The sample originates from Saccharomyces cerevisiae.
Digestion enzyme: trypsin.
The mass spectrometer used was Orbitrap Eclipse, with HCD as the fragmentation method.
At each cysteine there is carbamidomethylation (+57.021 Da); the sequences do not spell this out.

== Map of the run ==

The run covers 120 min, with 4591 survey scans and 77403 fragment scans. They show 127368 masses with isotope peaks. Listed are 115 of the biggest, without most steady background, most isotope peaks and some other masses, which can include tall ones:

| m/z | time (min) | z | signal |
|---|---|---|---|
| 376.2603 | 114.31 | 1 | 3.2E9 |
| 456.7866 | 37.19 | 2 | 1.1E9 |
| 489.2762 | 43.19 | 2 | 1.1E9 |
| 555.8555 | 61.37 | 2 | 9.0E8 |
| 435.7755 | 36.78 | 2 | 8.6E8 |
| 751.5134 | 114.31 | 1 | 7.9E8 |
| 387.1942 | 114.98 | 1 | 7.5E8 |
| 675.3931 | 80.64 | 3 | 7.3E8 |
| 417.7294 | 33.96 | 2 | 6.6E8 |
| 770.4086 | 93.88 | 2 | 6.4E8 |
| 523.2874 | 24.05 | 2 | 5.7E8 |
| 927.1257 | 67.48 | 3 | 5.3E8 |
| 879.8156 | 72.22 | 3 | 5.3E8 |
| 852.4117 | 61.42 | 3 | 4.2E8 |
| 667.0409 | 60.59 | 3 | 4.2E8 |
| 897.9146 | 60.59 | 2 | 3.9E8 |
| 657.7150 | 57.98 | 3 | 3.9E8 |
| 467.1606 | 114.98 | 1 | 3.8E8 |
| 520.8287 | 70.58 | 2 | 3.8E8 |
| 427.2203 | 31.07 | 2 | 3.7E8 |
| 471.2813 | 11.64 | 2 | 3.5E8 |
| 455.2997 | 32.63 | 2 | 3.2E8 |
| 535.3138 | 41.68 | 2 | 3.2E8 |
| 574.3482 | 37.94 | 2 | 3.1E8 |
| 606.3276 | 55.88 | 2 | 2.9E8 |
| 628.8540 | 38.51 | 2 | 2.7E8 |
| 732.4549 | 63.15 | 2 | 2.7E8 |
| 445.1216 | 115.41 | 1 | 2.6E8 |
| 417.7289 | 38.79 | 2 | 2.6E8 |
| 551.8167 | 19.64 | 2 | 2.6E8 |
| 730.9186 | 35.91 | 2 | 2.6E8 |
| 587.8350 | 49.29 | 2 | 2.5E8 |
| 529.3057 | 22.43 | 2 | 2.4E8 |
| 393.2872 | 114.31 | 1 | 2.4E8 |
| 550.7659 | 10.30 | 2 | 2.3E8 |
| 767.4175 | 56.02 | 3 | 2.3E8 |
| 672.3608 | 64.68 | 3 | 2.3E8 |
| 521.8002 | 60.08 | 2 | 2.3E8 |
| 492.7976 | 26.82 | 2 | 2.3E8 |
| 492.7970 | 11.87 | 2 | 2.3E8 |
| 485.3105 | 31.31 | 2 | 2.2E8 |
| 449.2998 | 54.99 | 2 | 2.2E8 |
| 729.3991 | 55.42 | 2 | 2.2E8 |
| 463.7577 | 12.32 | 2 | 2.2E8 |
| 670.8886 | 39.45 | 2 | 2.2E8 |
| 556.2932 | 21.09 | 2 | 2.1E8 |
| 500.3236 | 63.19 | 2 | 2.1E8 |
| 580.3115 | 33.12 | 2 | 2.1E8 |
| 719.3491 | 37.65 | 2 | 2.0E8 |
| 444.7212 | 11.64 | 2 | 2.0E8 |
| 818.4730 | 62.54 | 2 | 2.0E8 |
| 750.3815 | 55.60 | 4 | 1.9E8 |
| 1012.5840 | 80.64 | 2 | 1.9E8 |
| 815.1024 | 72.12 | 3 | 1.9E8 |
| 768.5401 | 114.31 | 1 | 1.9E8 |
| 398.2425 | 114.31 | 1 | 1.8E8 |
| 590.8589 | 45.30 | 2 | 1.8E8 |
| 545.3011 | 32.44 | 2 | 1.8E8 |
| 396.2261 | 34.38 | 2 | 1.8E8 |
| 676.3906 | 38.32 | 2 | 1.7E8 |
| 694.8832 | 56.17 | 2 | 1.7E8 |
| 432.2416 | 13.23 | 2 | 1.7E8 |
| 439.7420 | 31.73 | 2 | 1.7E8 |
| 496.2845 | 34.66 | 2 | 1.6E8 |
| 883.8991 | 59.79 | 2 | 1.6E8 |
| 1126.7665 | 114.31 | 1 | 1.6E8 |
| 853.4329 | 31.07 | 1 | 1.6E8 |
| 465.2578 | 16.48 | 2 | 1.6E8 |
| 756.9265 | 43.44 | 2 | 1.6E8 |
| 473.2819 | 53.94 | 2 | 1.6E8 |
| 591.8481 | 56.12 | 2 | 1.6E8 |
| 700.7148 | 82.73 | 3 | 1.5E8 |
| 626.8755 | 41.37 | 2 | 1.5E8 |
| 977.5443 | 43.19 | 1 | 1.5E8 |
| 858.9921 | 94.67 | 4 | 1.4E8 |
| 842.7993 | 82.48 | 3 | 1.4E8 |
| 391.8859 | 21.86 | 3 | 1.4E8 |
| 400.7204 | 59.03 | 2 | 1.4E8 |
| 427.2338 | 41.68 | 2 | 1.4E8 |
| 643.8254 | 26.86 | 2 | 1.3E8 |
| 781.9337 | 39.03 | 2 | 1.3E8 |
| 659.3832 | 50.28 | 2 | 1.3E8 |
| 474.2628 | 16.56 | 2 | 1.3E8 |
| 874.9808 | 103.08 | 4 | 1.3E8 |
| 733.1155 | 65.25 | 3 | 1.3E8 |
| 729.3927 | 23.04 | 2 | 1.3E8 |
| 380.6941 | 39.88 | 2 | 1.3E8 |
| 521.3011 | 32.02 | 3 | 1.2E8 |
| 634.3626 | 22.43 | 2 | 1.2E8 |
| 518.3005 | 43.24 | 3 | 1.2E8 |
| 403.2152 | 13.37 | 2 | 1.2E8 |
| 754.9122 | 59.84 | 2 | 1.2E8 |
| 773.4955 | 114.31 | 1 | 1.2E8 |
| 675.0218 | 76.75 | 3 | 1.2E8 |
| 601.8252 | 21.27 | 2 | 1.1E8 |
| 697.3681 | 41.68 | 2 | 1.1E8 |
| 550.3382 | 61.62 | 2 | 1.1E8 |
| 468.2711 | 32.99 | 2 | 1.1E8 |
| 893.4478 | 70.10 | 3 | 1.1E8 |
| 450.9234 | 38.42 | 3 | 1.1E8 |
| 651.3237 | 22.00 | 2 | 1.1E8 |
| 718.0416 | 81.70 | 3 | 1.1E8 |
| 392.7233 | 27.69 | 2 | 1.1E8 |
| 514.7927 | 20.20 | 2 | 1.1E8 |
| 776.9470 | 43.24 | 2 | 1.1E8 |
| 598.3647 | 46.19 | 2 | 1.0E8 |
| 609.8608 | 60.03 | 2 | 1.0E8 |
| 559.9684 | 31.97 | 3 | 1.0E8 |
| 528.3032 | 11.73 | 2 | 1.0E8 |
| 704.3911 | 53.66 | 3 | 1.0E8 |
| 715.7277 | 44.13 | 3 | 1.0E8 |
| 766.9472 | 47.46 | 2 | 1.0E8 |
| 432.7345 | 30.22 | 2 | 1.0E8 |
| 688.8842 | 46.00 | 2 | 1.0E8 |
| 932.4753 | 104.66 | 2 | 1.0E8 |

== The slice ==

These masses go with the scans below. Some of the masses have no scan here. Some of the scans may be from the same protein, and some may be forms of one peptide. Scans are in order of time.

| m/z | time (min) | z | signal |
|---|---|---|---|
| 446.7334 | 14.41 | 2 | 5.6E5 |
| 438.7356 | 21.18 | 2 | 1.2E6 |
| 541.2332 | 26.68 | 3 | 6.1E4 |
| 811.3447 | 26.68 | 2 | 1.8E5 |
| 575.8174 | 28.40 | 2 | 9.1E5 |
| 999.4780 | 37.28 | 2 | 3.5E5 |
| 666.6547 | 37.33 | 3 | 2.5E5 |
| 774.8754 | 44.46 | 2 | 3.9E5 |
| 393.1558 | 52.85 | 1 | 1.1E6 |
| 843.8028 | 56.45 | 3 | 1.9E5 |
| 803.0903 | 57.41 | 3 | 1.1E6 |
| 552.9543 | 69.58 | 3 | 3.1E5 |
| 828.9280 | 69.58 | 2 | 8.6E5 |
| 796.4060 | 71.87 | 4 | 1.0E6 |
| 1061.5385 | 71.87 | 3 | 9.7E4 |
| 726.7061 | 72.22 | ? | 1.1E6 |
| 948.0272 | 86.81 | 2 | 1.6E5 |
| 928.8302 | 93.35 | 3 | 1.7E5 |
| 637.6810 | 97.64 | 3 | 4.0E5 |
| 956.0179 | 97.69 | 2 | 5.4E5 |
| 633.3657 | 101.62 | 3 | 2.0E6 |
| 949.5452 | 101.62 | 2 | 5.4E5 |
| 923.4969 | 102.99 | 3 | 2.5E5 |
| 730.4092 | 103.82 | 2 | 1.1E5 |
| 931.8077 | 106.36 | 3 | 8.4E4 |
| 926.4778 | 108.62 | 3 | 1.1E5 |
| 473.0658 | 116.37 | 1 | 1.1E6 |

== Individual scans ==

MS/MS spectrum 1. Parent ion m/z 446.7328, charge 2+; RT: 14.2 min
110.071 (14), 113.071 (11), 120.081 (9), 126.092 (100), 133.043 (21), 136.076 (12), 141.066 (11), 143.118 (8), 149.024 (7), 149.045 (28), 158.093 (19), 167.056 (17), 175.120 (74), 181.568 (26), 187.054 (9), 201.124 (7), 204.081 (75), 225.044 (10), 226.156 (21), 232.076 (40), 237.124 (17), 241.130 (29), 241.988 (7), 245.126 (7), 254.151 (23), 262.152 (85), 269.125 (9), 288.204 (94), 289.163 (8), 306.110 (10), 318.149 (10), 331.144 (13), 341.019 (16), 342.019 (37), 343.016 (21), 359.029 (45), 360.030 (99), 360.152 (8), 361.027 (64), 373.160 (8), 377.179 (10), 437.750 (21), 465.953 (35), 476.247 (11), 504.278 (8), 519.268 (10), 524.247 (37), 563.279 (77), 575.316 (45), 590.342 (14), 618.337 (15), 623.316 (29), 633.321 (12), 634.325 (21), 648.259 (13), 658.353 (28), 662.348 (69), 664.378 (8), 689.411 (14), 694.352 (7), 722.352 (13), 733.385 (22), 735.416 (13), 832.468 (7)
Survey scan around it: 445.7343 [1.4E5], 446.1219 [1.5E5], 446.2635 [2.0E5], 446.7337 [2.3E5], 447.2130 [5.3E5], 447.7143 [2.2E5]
Explained peaks: 175.12: y1, 288.20: y2, 504.28: y4, 575.32: y5, 722.35: y6, 318.15: b2, 158.09: y1-NH3, 658.35: y6-CH4SO, 254.15: b2-CH4SO, 143.12: a1, 126.09: immonium K(ac)-NH3
Peptide call: K(ac)M(ox)ATDIR
Confidence in the match: very strong
Also possible: none close

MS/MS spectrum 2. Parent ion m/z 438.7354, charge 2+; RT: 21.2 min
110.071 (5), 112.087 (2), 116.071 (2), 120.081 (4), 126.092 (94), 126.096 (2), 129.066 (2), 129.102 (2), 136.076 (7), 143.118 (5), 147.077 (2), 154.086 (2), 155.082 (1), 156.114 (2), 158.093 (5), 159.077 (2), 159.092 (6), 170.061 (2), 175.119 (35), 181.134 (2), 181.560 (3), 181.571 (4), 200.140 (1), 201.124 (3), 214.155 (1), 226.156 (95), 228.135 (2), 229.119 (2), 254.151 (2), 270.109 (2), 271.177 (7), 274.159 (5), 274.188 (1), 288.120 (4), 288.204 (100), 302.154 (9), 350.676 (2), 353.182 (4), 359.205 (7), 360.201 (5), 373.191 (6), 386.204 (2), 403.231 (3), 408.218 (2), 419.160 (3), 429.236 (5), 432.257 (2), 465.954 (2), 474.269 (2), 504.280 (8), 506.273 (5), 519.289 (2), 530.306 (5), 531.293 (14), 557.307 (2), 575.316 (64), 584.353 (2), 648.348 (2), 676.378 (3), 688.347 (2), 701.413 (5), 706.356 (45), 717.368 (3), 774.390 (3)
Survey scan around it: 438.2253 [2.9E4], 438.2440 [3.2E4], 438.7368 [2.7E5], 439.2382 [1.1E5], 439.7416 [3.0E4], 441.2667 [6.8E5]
Relative to scan 1, this peptide measures about 15.99 Da lighter. Shared peaks include that scan's y1, y2, y4 and y5. Moved by the same mass: scan 1's b2 to 302.15, y6 to 706.36.
Explained peaks: 175.12: y1, 288.20: y2, 403.23: y3, 504.28: y4, 575.32: y5, 706.36: y6, 302.15: b2, 373.19: b3, 158.09: y1-NH3, 271.18: y2-NH3, 386.20: y3-NH3, 557.31: y5-H2O, 688.35: y6-H2O, 143.12: a1, 274.16: a2, 201.12: int DI-CO, 229.12: int DI, 270.11: int ATD-H2O, 288.12: int ATD, 419.16: int MATD, 112.09: immonium R-NH3, 126.09: immonium K(ac)-NH3
Peptide call: K(ac)MATDIR
Confidence in the match: very strong
Also possible: none close

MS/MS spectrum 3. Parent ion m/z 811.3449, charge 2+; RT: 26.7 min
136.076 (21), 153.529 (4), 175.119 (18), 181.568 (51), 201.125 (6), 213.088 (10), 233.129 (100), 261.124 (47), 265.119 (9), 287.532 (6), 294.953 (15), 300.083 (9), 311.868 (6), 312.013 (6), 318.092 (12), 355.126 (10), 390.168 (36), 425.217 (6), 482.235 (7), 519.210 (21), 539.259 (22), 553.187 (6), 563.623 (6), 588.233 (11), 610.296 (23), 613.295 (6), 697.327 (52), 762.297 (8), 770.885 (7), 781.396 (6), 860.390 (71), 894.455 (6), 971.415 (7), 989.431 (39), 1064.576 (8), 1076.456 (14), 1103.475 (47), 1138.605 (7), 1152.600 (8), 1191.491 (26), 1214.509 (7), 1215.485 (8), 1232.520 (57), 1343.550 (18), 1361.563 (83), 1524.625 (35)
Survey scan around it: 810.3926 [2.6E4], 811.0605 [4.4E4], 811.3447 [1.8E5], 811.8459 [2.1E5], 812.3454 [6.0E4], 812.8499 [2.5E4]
Explained peaks: 175.12: y1, 539.26: y4, 610.30: y5, 697.33: y6, 860.39: y7, 989.43: y8, 1103.48: y9, 1232.52: y10, 1361.56: y11, 1524.63: y12, 261.12: b2, 390.17: b3, 519.21: b4, 762.30: b6, 971.42: y8-H2O, 1214.51: y10-H2O, 1215.49: y10-NH3, 1343.55: y11-H2O, 233.13: a2, 136.08: immonium Y
Peptide call: PYEENEYSASNYR
Confidence in the match: very strong
Also possible: none close

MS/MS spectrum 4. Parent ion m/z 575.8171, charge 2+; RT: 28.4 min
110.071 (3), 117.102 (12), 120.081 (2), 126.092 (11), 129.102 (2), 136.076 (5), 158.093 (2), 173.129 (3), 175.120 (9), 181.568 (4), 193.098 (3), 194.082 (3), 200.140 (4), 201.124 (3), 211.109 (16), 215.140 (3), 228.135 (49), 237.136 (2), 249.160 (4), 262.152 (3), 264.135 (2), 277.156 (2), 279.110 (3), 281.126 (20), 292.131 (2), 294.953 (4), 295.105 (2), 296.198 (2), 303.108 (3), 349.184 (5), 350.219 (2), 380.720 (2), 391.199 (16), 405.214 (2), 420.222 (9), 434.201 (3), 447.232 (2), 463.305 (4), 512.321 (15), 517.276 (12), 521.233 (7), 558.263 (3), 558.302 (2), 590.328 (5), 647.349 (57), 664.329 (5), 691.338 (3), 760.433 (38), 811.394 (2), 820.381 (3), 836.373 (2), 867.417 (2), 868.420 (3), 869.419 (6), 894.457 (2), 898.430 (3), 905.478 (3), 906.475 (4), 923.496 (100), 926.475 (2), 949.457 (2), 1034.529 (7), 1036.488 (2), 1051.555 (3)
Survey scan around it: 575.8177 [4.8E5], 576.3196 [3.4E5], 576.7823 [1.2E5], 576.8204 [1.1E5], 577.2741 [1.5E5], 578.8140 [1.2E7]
Explained peaks: 175.12: y1, 262.15: y2, 349.18: y3, 420.22: y4, 590.33: y5, 647.35: y6, 760.43: y7, 380.72: y7 2+, 923.50: y8, 1051.56: y9, 228.14: b2, 391.20: b3, 158.09: y1-NH3, 905.48: y8-H2O, 906.48: y8-NH3, 1034.53: y9-NH3, 517.28: y9-H2O 2+, 211.11: b2-NH3, 200.14: a2, 249.16: int YL-CO, 264.14: int QY-CO, 277.16: int YL, 292.13: int QY, 405.21: int QYL, 126.09: immonium K(ac)-NH3, 136.08: immonium Y
Peptide call: VQYLGK(ac)ASSR
Confidence in the match: very strong
Also possible: none close

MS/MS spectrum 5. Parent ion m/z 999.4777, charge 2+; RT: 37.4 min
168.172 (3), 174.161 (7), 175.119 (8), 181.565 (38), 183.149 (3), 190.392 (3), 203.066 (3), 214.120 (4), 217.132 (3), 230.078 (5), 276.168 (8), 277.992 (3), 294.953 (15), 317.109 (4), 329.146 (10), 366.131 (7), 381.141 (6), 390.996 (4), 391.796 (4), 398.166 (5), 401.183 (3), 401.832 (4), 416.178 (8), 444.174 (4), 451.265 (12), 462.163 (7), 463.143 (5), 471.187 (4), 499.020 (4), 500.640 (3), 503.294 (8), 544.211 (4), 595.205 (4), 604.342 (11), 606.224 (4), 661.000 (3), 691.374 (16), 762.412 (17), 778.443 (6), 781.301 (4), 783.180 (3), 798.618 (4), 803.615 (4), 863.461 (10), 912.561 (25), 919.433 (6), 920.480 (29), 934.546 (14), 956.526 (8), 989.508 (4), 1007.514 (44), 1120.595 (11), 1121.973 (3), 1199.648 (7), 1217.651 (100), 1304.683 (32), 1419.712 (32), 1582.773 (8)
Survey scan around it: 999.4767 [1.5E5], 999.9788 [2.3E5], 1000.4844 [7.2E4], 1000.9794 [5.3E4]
Explained peaks: 175.12: y1, 276.17: y2, 503.29: y4, 604.34: y5, 691.37: y6, 762.41: y7, 863.46: y8, 920.48: y9, 1007.51: y10, 1120.60: y11, 1217.65: y12, 1304.68: y13, 1419.71: y14, 1582.77: y15, 214.12: b2, 329.15: b3, 416.18: b4, 781.30: b7, 989.51: y10-H2O, 1199.65: y12-H2O, 398.17: b4-H2O, 203.07: int DS, 230.08: int ND, 317.11: int NDS, 366.13: int DSY
Peptide call: VNDSYDSPLSGTASTGK(ac)TR
Confidence in the match: very strong
Also possible: none close

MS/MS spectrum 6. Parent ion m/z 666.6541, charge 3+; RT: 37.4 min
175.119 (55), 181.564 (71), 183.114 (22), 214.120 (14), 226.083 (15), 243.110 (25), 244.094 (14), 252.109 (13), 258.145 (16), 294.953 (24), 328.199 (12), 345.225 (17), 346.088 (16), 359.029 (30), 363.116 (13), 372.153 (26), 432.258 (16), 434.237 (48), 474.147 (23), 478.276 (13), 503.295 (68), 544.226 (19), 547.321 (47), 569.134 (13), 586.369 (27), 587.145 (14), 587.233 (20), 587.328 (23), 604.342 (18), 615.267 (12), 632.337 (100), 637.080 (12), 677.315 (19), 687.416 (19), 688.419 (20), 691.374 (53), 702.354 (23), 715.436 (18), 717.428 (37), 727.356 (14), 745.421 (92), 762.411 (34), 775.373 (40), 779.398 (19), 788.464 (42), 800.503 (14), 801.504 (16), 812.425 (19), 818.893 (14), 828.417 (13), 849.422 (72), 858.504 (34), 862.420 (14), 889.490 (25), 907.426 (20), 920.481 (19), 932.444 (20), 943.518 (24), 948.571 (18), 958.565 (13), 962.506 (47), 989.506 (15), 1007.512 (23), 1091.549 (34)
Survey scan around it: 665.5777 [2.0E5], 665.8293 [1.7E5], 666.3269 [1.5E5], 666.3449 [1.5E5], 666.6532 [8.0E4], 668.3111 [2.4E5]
Same neutral mass as scan 5, in a different charge state and at about the same time. Shared peaks include scan 5's b2, y1, y4, y5, y6, y7, y9 and y10.
Explained peaks: 175.12: y1, 503.30: y4, 604.34: y5, 691.37: y6, 762.41: y7, 920.48: y9, 1007.51: y10, 214.12: b2, 989.51: y10-H2O
Peptide call: VNDSYDSPLSGTASTGK(ac)TR
Confidence in the match: strong
Also possible: none close

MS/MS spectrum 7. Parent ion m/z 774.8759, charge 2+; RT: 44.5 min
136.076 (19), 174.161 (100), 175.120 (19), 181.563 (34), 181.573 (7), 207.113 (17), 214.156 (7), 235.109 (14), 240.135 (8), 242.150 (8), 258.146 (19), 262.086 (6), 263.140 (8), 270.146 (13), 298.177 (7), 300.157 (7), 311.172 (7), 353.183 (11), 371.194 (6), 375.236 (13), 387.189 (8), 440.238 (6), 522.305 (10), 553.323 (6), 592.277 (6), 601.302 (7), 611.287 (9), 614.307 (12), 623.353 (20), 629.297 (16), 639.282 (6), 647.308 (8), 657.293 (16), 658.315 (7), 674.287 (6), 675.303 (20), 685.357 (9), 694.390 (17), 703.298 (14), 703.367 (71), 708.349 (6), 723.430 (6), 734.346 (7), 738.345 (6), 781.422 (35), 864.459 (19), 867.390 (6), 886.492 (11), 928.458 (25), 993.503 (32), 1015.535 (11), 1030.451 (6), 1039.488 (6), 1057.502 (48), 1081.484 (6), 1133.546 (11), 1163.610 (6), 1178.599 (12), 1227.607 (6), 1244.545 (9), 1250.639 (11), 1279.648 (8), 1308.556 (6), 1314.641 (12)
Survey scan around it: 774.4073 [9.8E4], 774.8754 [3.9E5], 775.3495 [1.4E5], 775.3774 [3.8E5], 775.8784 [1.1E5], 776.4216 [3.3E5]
Explained peaks: 175.12: y1, 375.24: y3, 522.31: y4, 623.35: y5, 694.39: y6, 781.42: y7, 928.46: y8, 1057.50: y9, 1227.61: y10, 614.31: y10 2+, 1314.64: y11, 235.11: b2, 864.46: y8-CH4SO, 993.50: y9-CH4SO, 1039.49: y9-H2O, 1163.61: y10-CH4SO, 1250.64: y11-CH4SO, 207.11: a2, 387.19: int SK(ac)E, 136.08: immonium Y
Peptide call: YASK(ac)EM(ox)SATFSLR
Confidence in the match: very strong
Also possible: none close

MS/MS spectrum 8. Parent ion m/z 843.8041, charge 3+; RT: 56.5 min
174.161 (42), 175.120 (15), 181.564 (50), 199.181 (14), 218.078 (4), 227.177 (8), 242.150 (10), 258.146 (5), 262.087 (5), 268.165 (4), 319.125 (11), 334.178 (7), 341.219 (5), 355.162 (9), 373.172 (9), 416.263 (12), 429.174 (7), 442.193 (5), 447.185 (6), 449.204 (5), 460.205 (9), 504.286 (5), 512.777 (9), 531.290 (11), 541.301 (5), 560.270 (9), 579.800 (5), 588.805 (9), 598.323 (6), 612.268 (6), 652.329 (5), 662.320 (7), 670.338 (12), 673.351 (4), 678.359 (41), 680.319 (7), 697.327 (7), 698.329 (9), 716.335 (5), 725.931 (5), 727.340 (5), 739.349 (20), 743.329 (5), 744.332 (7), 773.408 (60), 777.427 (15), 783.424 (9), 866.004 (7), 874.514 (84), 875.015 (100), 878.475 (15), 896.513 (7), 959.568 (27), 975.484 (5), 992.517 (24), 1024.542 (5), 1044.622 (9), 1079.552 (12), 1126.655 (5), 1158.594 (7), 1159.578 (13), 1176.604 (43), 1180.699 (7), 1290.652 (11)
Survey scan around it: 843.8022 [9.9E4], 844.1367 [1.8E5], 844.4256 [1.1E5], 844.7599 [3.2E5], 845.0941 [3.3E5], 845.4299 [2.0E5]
Explained peaks: 175.12: y1, 1180.70: y10, 725.93: y12 2+, 874.51: y15 2+, 959.57: y16 2+, 1044.62: y17 2+, 612.27: b4, 1079.55: b8, 866.00: y15-NH3 2+, 875.02: y15 2+ M+1
Peptide call: YDYK(ac)K(ac)PTVNRPIIK(ac)SPTLNR
Confidence in the match: weak
Also possible: none close

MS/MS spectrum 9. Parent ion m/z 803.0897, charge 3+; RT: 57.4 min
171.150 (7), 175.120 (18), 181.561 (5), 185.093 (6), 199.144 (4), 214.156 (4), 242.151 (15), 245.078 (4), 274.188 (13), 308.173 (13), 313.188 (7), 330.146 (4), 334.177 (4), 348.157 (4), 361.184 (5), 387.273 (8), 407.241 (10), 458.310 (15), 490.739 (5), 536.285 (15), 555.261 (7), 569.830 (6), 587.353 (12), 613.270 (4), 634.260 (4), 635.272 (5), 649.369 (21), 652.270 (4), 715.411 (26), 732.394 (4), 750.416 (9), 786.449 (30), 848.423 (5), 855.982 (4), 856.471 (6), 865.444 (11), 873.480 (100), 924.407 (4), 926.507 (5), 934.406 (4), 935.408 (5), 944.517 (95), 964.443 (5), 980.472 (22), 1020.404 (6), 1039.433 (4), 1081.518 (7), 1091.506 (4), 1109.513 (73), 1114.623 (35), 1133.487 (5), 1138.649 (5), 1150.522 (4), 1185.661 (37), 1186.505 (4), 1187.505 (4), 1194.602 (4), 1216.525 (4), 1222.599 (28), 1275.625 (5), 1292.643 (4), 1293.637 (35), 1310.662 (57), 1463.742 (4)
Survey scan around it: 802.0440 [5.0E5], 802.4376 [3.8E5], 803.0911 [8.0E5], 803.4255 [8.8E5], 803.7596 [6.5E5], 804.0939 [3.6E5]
Explained peaks: 175.12: y1, 274.19: y2, 387.27: y3, 458.31: y4, 587.35: y5, 715.41: y6, 786.45: y7, 873.48: y8, 944.52: y9, 1114.62: y10, 1185.66: y11, 308.17: b2, 407.24: b3, 536.29: b4, 649.37: b5, 750.42: b6, 865.44: b7, 980.47: b8, 490.74: b8 2+, 1109.51: b9, 555.26: b9 2+, 1222.60: b10, 1293.64: b11, 1463.74: b12, 926.51: y9-H2O, 848.42: b7-NH3, 1091.51: b9-H2O, 1275.63: b11-H2O, 1081.52: a9, 1194.60: a10, 214.16: int AK(ac)-CO, 242.15: int AK(ac), 245.08: int DE, 313.19: int AK(ac)A
Peptide call: K(ac)HVEITDDEIAK(ac)ASAQEAIVR
Confidence in the match: strong
Also possible: none close

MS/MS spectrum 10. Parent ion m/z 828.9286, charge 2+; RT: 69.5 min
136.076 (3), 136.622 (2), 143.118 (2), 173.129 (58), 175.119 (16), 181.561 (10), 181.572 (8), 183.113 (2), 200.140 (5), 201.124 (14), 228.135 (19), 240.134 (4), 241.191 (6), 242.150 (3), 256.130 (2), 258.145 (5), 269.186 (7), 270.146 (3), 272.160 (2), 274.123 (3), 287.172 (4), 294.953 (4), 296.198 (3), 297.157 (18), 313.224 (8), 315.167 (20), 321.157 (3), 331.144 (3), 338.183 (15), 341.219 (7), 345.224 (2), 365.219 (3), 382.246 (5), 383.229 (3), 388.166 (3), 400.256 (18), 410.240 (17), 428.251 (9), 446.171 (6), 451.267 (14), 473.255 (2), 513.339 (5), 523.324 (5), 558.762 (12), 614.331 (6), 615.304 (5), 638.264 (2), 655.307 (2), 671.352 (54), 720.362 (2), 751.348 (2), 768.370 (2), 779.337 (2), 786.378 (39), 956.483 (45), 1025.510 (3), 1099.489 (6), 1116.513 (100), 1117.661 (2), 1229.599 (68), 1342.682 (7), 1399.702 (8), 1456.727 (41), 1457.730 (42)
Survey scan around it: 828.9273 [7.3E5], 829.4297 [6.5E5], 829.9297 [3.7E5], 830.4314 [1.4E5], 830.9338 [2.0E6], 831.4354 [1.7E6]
Explained peaks: 175.12: y1, 338.18: y2, 451.27: y3, 614.33: y4, 671.35: y5, 786.38: y6, 956.48: y7, 1116.51: y8, 558.76: y8 2+, 1229.60: y9, 615.30: y9 2+, 1342.68: y10, 1399.70: y11, 1456.73: y12, 201.12: b2, 258.15: b3, 315.17: b4, 428.25: b5, 321.16: y2-NH3, 768.37: y6-H2O, 1099.49: y8-NH3, 183.11: b2-H2O, 240.13: b3-H2O, 297.16: b4-H2O, 410.24: b5-H2O, 523.32: b6-H2O, 1025.51: b10-H2O, 173.13: a2, 287.17: a4, 400.26: a5, 228.14: int IGG, 274.12: int LC, 331.14: int CK(ac), 341.22: int IGGL, 446.17: int CK(ac)D, 136.08: immonium Y, 143.12: immonium K(ac), 1457.73: y12 M+1
Peptide call: SIGGLLCK(ac)DGYLYR
Confidence in the match: very strong
Also possible: none close

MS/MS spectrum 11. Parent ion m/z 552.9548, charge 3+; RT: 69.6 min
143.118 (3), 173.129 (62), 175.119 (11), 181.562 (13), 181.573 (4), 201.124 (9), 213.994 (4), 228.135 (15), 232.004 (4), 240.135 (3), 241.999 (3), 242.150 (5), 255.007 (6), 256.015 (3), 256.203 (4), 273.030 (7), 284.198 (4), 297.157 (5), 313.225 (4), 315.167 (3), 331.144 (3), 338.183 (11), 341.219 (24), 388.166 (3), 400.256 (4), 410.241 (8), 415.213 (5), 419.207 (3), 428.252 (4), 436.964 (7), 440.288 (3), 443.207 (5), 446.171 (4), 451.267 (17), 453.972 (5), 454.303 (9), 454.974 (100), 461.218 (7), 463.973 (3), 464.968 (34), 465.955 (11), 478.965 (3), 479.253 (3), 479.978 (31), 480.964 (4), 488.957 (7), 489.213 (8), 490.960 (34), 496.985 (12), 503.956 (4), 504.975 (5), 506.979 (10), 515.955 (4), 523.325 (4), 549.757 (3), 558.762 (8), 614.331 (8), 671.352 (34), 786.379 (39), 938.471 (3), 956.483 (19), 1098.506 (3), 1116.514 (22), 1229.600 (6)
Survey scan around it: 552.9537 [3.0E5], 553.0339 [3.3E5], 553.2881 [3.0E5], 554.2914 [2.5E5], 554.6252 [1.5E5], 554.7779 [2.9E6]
Same neutral mass as scan 10, at another charge and at about the same time. Shared peaks include scan 10's y3, y4, y5, y6, y7, y8, y8 2+ and y9.
Explained peaks: 175.12: y1, 338.18: y2, 451.27: y3, 614.33: y4, 671.35: y5, 786.38: y6, 956.48: y7, 1116.51: y8, 558.76: y8 2+, 1229.60: y9, 201.12: b2, 315.17: b4, 428.25: b5, 938.47: y7-H2O, 1098.51: y8-H2O, 549.76: y8-H2O 2+, 240.14: b3-H2O, 297.16: b4-H2O, 410.24: b5-H2O, 523.33: b6-H2O, 173.13: a2, 400.26: a5, 228.14: int IGG, 284.20: int GLL, 341.22: int IGGL, 446.17: int CK(ac)D, 143.12: immonium K(ac)
Peptide call: SIGGLLCK(ac)DGYLYR
Confidence in the match: very strong
Also possible: none close

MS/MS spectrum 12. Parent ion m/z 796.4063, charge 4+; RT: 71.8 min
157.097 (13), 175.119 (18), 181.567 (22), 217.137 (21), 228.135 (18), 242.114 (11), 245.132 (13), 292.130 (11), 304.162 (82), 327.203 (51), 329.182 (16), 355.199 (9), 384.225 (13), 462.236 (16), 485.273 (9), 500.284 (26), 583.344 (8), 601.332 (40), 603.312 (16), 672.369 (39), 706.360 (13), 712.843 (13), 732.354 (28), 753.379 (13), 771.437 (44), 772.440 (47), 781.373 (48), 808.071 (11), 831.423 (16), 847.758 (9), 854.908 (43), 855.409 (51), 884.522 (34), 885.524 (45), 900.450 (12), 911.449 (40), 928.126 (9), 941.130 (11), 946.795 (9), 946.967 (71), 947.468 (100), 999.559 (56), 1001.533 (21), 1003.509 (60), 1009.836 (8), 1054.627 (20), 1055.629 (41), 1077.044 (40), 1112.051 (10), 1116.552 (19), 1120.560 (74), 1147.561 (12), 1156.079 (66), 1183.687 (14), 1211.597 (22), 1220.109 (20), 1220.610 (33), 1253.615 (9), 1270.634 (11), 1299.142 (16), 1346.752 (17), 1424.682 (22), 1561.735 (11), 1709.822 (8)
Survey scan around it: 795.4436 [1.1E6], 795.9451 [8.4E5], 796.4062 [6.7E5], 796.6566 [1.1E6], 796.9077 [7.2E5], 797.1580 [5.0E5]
Explained peaks: 175.12: y1, 304.16: y2, 603.31: y5, 732.35: y6, 831.42: y7, 1001.53: y8, 1116.55: y9, 1253.62: y10, 1424.68: y12, 712.84: y12 2+, 1561.74: y13, 781.37: y13 2+, 854.91: y14 2+, 911.45: y15 2+, 946.97: y16 2+, 1003.51: y17 2+, 1077.04: y18 2+, 1120.56: y19 2+, 1156.08: y20 2+, 1220.11: y21 2+, 1270.63: y22 2+, 1299.14: y23 2+, 157.10: b2, 327.20: b3, 384.23: b4, 485.27: b5, 1112.05: y19-NH3 2+, 1147.56: y20-NH3 2+, 1211.60: y21-NH3 2+, 228.14: int K(ac)G, 329.18: int K(ac)GT, 855.41: y14 2+ M+1, 947.47: y16 2+ M+1, 1220.61: y21 2+ M+1
Peptide call: GVK(ac)GTTGTQASFLALFHGNHDK(ac)VEALDER
Confidence in the match: strong
Also possible: none close

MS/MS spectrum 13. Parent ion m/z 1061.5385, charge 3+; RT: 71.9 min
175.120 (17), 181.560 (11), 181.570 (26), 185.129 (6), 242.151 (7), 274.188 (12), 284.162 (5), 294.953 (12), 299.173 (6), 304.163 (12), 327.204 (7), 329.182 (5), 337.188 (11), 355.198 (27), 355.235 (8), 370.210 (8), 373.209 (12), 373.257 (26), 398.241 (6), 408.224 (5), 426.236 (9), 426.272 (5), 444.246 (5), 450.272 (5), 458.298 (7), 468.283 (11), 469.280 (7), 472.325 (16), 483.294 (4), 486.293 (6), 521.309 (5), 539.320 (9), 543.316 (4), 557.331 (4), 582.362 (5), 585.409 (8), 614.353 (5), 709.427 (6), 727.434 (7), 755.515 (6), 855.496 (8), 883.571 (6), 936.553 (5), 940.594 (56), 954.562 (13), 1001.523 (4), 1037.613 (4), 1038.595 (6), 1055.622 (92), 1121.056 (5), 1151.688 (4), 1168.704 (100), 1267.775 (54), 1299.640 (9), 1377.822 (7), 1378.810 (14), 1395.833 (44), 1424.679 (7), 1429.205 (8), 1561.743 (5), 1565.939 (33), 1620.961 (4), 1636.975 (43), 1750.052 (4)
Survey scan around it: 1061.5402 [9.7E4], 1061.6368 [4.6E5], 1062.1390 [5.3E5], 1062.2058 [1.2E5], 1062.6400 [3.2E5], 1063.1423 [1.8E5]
Explained peaks: 175.12: y1, 304.16: y2, 1001.52: y8, 1424.68: y12, 1561.74: y13, 327.20: b3
Peptide call: GVK(ac)GTTGTQASFLALFHGNHDK(ac)VEALDER
Confidence in the match: weak
Also possible: none close

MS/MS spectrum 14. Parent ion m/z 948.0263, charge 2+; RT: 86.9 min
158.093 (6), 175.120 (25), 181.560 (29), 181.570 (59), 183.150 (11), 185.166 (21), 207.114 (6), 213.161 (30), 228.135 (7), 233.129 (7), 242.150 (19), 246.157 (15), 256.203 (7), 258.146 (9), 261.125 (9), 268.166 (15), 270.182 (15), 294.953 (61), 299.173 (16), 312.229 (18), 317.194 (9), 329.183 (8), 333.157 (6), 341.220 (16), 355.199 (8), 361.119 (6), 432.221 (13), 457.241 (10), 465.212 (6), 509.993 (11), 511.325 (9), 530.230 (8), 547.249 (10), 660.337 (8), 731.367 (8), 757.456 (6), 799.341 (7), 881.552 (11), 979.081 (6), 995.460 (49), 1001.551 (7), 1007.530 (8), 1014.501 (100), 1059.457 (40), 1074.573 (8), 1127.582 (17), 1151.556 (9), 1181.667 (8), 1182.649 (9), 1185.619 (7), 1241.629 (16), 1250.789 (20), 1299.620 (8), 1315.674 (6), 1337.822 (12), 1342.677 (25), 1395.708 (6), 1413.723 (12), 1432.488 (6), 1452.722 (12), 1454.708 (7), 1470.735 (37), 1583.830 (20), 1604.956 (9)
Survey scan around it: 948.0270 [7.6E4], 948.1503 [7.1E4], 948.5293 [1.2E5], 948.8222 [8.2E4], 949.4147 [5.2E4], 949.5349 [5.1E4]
Explained peaks: 175.12: y1, 246.16: y2, 317.19: y3, 432.22: y4, 547.25: y5, 660.34: y6, 731.37: y7, 1014.50: y9, 1127.58: y10, 1241.63: y11, 1342.68: y12, 1413.72: y13, 1470.74: y14, 1583.83: y15, 213.16: b2, 312.23: b3, 881.55: b9, 158.09: y1-NH3, 1395.71: y13-H2O, 1452.72: y14-H2O, 185.17: a2, 228.14: int NL, 242.15: int LGA, 270.18: int VLG, 329.18: int TNL, 341.22: int VLGA
Peptide call: VLVLGATNLPWAIDDAAR
Confidence in the match: very strong
Also possible: none close

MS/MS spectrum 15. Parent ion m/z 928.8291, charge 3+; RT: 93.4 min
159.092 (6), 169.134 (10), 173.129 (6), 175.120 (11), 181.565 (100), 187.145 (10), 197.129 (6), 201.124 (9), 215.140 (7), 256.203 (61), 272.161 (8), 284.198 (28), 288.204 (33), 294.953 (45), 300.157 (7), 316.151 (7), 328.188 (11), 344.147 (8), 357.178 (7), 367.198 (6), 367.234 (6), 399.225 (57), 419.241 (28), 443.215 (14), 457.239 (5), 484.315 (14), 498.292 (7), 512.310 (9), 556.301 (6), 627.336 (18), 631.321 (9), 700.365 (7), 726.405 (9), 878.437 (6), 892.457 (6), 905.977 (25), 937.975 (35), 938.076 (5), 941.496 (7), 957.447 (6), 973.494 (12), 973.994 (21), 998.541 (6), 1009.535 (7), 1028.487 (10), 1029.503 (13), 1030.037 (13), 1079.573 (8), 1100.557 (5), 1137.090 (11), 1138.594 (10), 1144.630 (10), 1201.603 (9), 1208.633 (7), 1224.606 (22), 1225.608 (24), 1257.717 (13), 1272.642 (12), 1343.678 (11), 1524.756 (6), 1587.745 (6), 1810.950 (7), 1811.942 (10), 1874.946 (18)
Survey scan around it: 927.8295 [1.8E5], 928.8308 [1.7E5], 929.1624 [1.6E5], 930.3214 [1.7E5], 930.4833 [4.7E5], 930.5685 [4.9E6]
Explained peaks: 175.12: y1, 288.20: y2, 892.46: y7, 1100.56: y9, 1201.60: y10, 1272.64: y11, 1343.68: y12, 1874.95: y17, 937.98: y17 2+, 973.49: y18 2+, 1030.04: y19 2+, 1079.57: y20 2+, 1137.09: y21 2+, 284.20: b2, 399.23: b3, 512.31: b4, 627.34: b5, 726.41: b6, 1810.95: y17-CH4SO, 905.98: y17-CH4SO 2+, 941.50: y18-CH4SO 2+, 256.20: a2, 484.32: a4, 173.13: int LS-CO, 201.12: int LS, 328.19: int IDV, 344.15: int DID, 443.22: int DIDV, 973.99: y18 2+ M+1, 1811.94: y17-CH4SO M+1
Peptide call: K(ac)IDIDVLAPLSSFAATAHK(ac)M(ox)ATDIR
Confidence in the match: strong
Also possible: none close

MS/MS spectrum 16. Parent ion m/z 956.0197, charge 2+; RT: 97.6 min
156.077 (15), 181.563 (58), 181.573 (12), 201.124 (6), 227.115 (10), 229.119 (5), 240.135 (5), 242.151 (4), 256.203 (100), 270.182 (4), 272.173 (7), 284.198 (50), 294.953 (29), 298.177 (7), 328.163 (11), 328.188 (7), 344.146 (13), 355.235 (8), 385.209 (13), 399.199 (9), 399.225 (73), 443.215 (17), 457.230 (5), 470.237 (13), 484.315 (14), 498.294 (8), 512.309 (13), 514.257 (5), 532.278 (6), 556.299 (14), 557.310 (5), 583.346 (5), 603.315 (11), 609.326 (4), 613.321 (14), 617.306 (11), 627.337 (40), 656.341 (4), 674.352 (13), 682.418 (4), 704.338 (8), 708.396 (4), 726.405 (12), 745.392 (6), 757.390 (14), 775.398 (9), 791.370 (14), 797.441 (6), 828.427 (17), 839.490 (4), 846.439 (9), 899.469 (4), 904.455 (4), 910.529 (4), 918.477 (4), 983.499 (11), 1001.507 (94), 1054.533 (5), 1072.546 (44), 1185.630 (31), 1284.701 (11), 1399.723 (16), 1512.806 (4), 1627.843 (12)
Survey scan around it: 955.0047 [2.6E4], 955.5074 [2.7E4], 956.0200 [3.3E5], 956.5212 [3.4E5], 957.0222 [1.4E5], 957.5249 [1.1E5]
Compared with scan 15, the neutral mass is about 873.44 Da lighter. Recurring here: scan 15's b2, b3, b4, b5 and b6. Shifted by that mass: that scan's y9 to 227.12 (y2 here), y10 to 328.16 (y3 here), y11 to 399.20 (y4 here), y12 to 470.24 (y5 here), y17 to 1001.51 (y10 here).
Explained peaks: 156.08: y1, 227.12: y2, 328.16: y3, 399.20: y4, 470.24: y5, 617.31: y6, 704.34: y7, 791.37: y8, 904.46: y9, 1001.51: y10, 1072.55: y11, 1185.63: y12, 1284.70: y13, 1399.72: y14, 1627.84: y16, 284.20: b2, 399.23: b3, 512.31: b4, 627.34: b5, 726.41: b6, 839.49: b7, 910.53: b8, 983.50: y10-H2O, 1054.53: y11-H2O, 609.33: b5-H2O, 708.40: b6-H2O, 256.20: a2, 484.32: a4, 201.12: int LS, 229.12: int ID, 298.18: int PLS, 328.19: int IDV, 344.15: int DID, 385.21: int PLSS, 443.22: int DIDV, 457.23: int IDID, 532.28: int PLSSF, 603.32: int PLSSFA
Peptide call: K(ac)IDIDVLAPLSSFAATAH
Confidence in the match: very strong
Also possible: none close

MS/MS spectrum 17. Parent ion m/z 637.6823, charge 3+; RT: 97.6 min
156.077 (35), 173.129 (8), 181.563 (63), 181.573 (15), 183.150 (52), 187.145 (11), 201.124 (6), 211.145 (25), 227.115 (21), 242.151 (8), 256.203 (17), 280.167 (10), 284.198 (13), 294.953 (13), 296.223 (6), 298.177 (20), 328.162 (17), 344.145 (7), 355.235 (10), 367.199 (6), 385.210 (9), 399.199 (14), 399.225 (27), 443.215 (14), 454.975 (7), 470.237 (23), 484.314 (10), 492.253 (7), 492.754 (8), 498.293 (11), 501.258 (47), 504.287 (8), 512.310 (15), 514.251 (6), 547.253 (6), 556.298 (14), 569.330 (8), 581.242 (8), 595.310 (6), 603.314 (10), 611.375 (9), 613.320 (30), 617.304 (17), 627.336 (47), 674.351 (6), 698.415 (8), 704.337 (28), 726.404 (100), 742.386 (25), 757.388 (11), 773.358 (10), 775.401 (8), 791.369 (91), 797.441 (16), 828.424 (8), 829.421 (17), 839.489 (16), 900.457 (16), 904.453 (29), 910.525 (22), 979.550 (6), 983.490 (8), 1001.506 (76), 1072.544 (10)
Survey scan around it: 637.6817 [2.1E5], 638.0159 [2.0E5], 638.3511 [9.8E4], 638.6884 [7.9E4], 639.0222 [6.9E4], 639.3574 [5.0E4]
Same neutral mass as scan 16, at another charge and at about the same time. The peaks in common include scan 16's y4, y5, y6, y7, y8, y9, y10 and y11.
Explained peaks: 156.08: y1, 227.12: y2, 328.16: y3, 399.20: y4, 470.24: y5, 617.30: y6, 704.34: y7, 791.37: y8, 904.45: y9, 1001.51: y10, 501.26: y10 2+, 1072.54: y11, 284.20: b2, 399.23: b3, 512.31: b4, 627.34: b5, 726.40: b6, 839.49: b7, 910.53: b8, 773.36: y8-H2O, 983.49: y10-H2O, 492.25: y10-H2O 2+, 256.20: a2, 484.31: a4, 173.13: int LS-CO, 183.15: int PL-CO, 201.12: int LS, 211.15: int PL, 280.17: int PLS-H2O, 298.18: int PLS, 344.15: int DID, 385.21: int PLSS, 443.22: int DIDV, 603.31: int PLSSFA, 492.75: y10-H2O 2+ M+1
Peptide call: K(ac)IDIDVLAPLSSFAATAH
Confidence in the match: very strong
Also possible: none close

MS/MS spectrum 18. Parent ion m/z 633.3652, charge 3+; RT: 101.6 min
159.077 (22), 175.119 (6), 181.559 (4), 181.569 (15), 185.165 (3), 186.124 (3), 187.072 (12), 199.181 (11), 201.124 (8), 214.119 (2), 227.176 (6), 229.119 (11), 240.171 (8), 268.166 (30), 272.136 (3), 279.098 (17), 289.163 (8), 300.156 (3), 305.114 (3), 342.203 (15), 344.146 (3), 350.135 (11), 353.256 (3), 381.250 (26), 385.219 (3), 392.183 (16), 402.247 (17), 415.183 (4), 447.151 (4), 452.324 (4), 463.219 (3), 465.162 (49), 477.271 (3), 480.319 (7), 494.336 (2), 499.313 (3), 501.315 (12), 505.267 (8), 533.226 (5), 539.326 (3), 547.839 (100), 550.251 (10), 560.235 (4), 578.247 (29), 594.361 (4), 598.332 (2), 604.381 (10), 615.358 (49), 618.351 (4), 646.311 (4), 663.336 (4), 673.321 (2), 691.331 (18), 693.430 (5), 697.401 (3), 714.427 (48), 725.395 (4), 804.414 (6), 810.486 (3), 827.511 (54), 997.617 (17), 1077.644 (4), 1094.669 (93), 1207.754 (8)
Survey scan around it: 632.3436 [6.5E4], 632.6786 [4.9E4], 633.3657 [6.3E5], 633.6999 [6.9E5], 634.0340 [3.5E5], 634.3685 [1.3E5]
Explained peaks: 175.12: y1, 289.16: y2, 402.25: y3, 501.32: y4, 615.36: y5, 714.43: y6, 827.51: y7, 997.62: y8, 499.31: y8 2+, 1094.67: y9, 547.84: y9 2+, 1207.75: y10, 604.38: y10 2+, 187.07: b2, 350.14: b3, 465.16: b4, 578.25: b5, 691.33: b6, 804.41: b7, 272.14: y2-NH3, 385.22: y3-NH3, 598.33: y5-NH3, 697.40: y6-NH3, 810.49: y7-NH3, 1077.64: y9-NH3, 539.33: y9-NH3 2+, 447.15: b4-H2O, 560.24: b5-H2O, 673.32: b6-H2O, 159.08: a2, 550.25: a5, 663.34: a6, 186.12: int VN-CO, 199.18: int II-CO, 201.12: int DI-CO, 214.12: int VN, 227.18: int II, 229.12: int DI, 240.17: int PK(ac)-CO, 268.17: int PK(ac), 279.10: int YD, 342.20: int DII, 381.25: int IPK(ac), 392.18: int YDI, 463.22: int AYDI, 480.32: int PK(ac)LV, 494.34: int IIPK(ac), 505.27: int YDII, 594.36: int PK(ac)LVN, 693.43: int PK(ac)LVNV
Peptide call: DAYDIIIPK(ac)LVNVINR
Confidence in the match: very strong
Also possible: none close

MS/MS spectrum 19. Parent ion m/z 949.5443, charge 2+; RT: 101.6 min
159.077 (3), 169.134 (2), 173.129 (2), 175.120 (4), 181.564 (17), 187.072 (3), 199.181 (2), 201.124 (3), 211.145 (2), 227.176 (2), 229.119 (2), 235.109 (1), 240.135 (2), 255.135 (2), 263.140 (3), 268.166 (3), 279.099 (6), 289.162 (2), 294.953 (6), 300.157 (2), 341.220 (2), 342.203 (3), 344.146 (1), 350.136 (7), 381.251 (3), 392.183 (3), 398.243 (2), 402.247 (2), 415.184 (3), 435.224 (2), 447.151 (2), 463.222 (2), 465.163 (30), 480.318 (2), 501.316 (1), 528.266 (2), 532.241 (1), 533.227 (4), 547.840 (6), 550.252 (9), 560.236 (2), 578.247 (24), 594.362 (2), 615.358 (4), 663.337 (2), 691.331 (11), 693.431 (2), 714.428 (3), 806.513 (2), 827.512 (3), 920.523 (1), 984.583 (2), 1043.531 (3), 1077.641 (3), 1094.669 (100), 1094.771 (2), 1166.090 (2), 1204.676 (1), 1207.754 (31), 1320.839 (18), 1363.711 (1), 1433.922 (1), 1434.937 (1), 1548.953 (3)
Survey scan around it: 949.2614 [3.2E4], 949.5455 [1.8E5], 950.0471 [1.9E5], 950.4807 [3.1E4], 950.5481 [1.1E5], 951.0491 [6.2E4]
The same neutral mass as scan 18, in a different charge state and at about the same time. Shared peaks include scan 18's y3, y4, y5, y6, y7, y9, y9 2+ and y10.
Explained peaks: 175.12: y1, 289.16: y2, 402.25: y3, 501.32: y4, 615.36: y5, 714.43: y6, 827.51: y7, 1094.67: y9, 547.84: y9 2+, 1207.75: y10, 1320.84: y11, 1433.92: y12, 1548.95: y13, 187.07: b2, 350.14: b3, 465.16: b4, 578.25: b5, 691.33: b6, 1077.64: y9-NH3, 447.15: b4-H2O, 560.24: b5-H2O, 159.08: a2, 550.25: a5, 663.34: a6, 199.18: int II-CO, 201.12: int DI-CO, 211.15: int IP, 227.18: int II, 229.12: int DI, 235.11: int AY, 268.17: int PK(ac), 279.10: int YD, 342.20: int DII, 381.25: int IPK(ac), 392.18: int YDI, 463.22: int AYDI, 480.32: int PK(ac)LV, 594.36: int PK(ac)LVN, 693.43: int PK(ac)LVNV, 1434.94: y12 M+1
Peptide call: DAYDIIIPK(ac)LVNVINR
Confidence in the match: very strong
Also possible: none close

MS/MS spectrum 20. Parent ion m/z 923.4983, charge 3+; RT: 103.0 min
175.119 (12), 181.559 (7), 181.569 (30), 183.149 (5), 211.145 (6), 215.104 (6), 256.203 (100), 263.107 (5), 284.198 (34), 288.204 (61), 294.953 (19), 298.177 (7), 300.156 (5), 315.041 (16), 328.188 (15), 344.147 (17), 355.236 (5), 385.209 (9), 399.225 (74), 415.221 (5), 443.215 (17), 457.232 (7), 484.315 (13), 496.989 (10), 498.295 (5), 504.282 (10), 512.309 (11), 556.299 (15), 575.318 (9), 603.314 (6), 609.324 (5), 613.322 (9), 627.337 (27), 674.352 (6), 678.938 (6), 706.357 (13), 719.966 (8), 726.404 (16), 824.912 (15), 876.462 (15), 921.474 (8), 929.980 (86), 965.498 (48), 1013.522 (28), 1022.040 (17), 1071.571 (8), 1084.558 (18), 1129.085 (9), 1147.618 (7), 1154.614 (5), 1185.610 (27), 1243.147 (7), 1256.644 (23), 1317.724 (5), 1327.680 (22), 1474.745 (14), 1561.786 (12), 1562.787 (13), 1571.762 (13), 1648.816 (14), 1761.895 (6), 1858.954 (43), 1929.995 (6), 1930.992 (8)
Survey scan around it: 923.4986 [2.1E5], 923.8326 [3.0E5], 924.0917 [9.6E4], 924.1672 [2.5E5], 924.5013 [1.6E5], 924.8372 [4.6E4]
Against scan 15, this peptide measures about 15.99 Da lighter. Recurring here: scan 15's b2, b3, b4, b5, b6, y1 and y2. Moved by the same mass: that scan's y7 to 876.46, y9 to 1084.56, y10 to 1185.61, y11 to 1256.64, y12 to 1327.68.
Explained peaks: 175.12: y1, 288.20: y2, 504.28: y4, 575.32: y5, 706.36: y6, 876.46: y7, 1013.52: y8, 1084.56: y9, 1185.61: y10, 1256.64: y11, 1327.68: y12, 1474.75: y13, 1561.79: y14, 1648.82: y15, 824.91: y15 2+, 1761.90: y16, 1858.95: y17, 929.98: y17 2+, 1930.00: y18, 965.50: y18 2+, 1022.04: y19 2+, 1071.57: y20 2+, 1129.09: y21 2+, 1243.15: y23 2+, 284.20: b2, 399.23: b3, 512.31: b4, 627.34: b5, 726.40: b6, 921.47: y17-NH3 2+, 609.32: b5-H2O, 256.20: a2, 484.32: a4, 183.15: int PL-CO, 211.15: int PL, 215.10: int DV, 298.18: int PLS, 328.19: int IDV, 344.15: int DID, 385.21: int PLSS, 443.22: int DIDV, 457.23: int IDID, 603.31: int PLSSFA, 1562.79: y14 M+1, 1930.99: y18 M+1
Peptide call: K(ac)IDIDVLAPLSSFAATAHK(ac)MATDIR
Confidence in the match: strong
Also possible: none close

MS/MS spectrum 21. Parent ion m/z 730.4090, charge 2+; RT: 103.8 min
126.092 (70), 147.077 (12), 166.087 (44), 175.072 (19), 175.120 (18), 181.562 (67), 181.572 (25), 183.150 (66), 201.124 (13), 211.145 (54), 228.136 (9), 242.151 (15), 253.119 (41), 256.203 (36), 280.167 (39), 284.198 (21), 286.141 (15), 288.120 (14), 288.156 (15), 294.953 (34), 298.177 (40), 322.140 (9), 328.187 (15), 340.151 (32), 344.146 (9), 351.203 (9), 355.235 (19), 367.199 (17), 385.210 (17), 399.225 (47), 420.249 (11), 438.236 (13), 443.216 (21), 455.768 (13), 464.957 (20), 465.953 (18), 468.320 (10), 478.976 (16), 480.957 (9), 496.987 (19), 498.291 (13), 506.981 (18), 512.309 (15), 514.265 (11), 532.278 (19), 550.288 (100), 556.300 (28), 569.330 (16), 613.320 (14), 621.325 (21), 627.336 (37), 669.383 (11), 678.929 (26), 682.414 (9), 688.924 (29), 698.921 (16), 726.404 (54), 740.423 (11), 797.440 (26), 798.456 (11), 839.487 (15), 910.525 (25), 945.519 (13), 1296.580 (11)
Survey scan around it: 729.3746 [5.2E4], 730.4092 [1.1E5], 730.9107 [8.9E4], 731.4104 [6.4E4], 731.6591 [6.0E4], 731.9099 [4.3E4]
Against scan 16, the neutral mass is about 451.22 Da lighter. The peaks in common include that scan's b2, b3, b4, b5, b6, b7 and b8. Shifted by that mass: scan 16's y6 to 166.09 (y1 here), y7 to 253.12 (y2 here), y8 to 340.15 (y3 here), y10 to 550.29 (y5 here), y11 to 621.33 (y6 here).
Explained peaks: 166.09: y1, 253.12: y2, 340.15: y3, 550.29: y5, 621.33: y6, 284.20: b2, 399.23: b3, 512.31: b4, 627.34: b5, 726.40: b6, 839.49: b7, 420.25: b7 2+, 910.53: b8, 455.77: b8 2+, 322.14: y3-H2O, 532.28: y5-H2O, 256.20: a2, 280.17: int PLS-H2O, 288.16: int LSS, 298.18: int PLS, 328.19: int IDV, 344.15: int DID, 385.21: int PLSS, 443.22: int DIDV, 126.09: immonium K(ac)-NH3
Peptide call: K(ac)IDIDVLAPLSSF
Confidence in the match: very strong
Also possible: none close

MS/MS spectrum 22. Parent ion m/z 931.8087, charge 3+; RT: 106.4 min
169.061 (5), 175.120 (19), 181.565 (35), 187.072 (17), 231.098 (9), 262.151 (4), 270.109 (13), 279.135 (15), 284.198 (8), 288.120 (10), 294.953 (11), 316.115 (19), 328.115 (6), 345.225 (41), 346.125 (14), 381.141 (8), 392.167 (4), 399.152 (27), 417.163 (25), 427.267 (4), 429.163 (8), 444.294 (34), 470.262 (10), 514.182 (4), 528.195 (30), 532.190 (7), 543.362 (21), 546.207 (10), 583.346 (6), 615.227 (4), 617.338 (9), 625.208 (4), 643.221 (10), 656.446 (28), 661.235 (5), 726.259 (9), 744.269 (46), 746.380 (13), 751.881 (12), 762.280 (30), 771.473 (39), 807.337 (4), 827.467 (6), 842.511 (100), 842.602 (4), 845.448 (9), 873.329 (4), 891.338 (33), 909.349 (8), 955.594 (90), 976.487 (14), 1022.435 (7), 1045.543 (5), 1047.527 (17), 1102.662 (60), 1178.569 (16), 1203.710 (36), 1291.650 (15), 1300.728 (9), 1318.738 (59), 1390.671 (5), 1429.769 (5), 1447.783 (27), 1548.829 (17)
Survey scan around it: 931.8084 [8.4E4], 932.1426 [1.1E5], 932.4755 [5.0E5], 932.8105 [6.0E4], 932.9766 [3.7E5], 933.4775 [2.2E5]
Explained peaks: 175.12: y1, 262.15: y2, 617.34: y5, 746.38: y6, 845.45: y7, 976.49: y8, 1047.53: y9, 1178.57: y10, 1291.65: y11, 284.20: b2, 470.26: b4, 583.35: b5, 827.47: b7, 1045.54: b9, 751.88: b13 2+
Peptide call: IK(ac)GELPFM(ox)ATENIIMAMVEK(ac)NASR
Confidence in the match: very weak
Also possible: none close

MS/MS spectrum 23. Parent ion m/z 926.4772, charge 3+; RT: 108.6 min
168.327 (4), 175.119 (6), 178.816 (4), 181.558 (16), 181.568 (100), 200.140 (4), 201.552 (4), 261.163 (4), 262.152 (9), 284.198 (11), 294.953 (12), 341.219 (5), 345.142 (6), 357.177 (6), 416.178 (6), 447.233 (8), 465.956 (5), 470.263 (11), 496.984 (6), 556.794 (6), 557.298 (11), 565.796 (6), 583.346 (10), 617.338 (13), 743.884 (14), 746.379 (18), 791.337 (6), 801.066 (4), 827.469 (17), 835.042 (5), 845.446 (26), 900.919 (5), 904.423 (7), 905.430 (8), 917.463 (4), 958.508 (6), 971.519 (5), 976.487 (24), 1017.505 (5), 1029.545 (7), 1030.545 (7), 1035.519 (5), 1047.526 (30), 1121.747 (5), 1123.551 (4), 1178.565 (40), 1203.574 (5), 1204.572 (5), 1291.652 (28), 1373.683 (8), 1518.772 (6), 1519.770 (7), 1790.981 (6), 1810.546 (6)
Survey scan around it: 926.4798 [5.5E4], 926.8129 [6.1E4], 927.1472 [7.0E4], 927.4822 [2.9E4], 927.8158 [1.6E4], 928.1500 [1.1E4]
Explained peaks: 175.12: y1, 262.15: y2, 447.23: y4, 617.34: y5, 746.38: y6, 845.45: y7, 976.49: y8, 1047.53: y9, 1178.57: y10, 1291.65: y11, 1518.77: y13, 284.20: b2, 341.22: b3, 470.26: b4, 583.35: b5, 827.47: b7, 958.51: b8, 1029.55: b9, 565.80: b10 2+, 1373.68: b12, 743.88: b13 2+, 556.79: b10-H2O 2+, 345.14: int TEN, 357.18: int K(ac)GE, 416.18: int ATEN, 1030.55: b9 M+1, 1519.77: y13 M+1
Peptide call: IK(ac)GELPFMATENIIMAMVEK(ac)NASR
Confidence in the match: moderate
Also possible: none close

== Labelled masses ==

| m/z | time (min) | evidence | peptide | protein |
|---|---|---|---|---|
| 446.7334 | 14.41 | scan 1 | K(ac)M(ox)ATDIR | ADE13 |
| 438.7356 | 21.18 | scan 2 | K(ac)MATDIR | ADE13 |
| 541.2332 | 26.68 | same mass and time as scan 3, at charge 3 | PYEENEYSASNYR | DIG1 |
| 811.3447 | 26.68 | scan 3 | PYEENEYSASNYR | DIG1 |
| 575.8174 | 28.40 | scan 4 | VQYLGK(ac)ASSR | DIG1 |
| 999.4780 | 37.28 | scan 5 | VNDSYDSPLSGTASTGK(ac)TR | DIG1 |
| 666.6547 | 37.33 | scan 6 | VNDSYDSPLSGTASTGK(ac)TR | DIG1 |
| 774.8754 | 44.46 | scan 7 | YASK(ac)EM(ox)SATFSLR | ADE13 |
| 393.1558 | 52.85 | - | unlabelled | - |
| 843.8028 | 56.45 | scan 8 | YDYK(ac)K(ac)PTVNRPIIK(ac)SPTLNR (only a guess) | YTA6, if the peptide is right |
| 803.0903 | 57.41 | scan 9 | K(ac)HVEITDDEIAK(ac)ASAQEAIVR | ADE13 |
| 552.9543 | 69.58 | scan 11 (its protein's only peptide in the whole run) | SIGGLLCK(ac)DGYLYR | SUN4 (rests on one peptide) |
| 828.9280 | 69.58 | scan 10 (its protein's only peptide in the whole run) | SIGGLLCK(ac)DGYLYR | SUN4 (rests on one peptide) |
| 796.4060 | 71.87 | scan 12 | GVK(ac)GTTGTQASFLALFHGNHDK(ac)VEALDER | ADE13 |
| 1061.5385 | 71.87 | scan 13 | GVK(ac)GTTGTQASFLALFHGNHDK(ac)VEALDER (only a guess) | ADE13, if the peptide is right |
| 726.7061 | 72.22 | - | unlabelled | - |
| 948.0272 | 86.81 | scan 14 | VLVLGATNLPWAIDDAAR | YTA6 |
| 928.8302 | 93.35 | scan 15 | K(ac)IDIDVLAPLSSFAATAHK(ac)M(ox)ATDIR | ADE13 |
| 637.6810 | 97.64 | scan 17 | K(ac)IDIDVLAPLSSFAATAH | ADE13 |
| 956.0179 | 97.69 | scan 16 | K(ac)IDIDVLAPLSSFAATAH | ADE13 |
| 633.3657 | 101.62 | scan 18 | DAYDIIIPK(ac)LVNVINR | ADE13 |
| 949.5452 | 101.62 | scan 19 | DAYDIIIPK(ac)LVNVINR | ADE13 |
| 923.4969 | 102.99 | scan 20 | K(ac)IDIDVLAPLSSFAATAHK(ac)MATDIR | ADE13 |
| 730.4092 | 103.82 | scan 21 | K(ac)IDIDVLAPLSSF | ADE13 |
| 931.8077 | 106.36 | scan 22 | IK(ac)GELPFM(ox)ATENIIMAMVEK(ac)NASR (only a guess) | ADE13, if the peptide is right |
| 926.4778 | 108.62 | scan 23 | IK(ac)GELPFMATENIIMAMVEK(ac)NASR (uncertain) | ADE13, if the peptide is right |
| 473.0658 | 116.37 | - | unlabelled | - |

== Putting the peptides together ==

- Scans 1, 2, 7, 9, 12, 15, 16, 17, 18, 19, 20 and 21: 8 peptides of Adenylosuccinate lyase (ADE13, Q05911). These scans cover residues 15-27, 62-82, 123-138, 194-222 and 243-267 of its 482 residues. Scans 13, 22 and 23 may belong here too.
- Scans 3, 4, 5 and 6: 3 peptides of Down-regulator of invasive growth 1 (DIG1, Q03063). These scans cover residues 157-166, 250-262 and 266-284 of its 452 residues.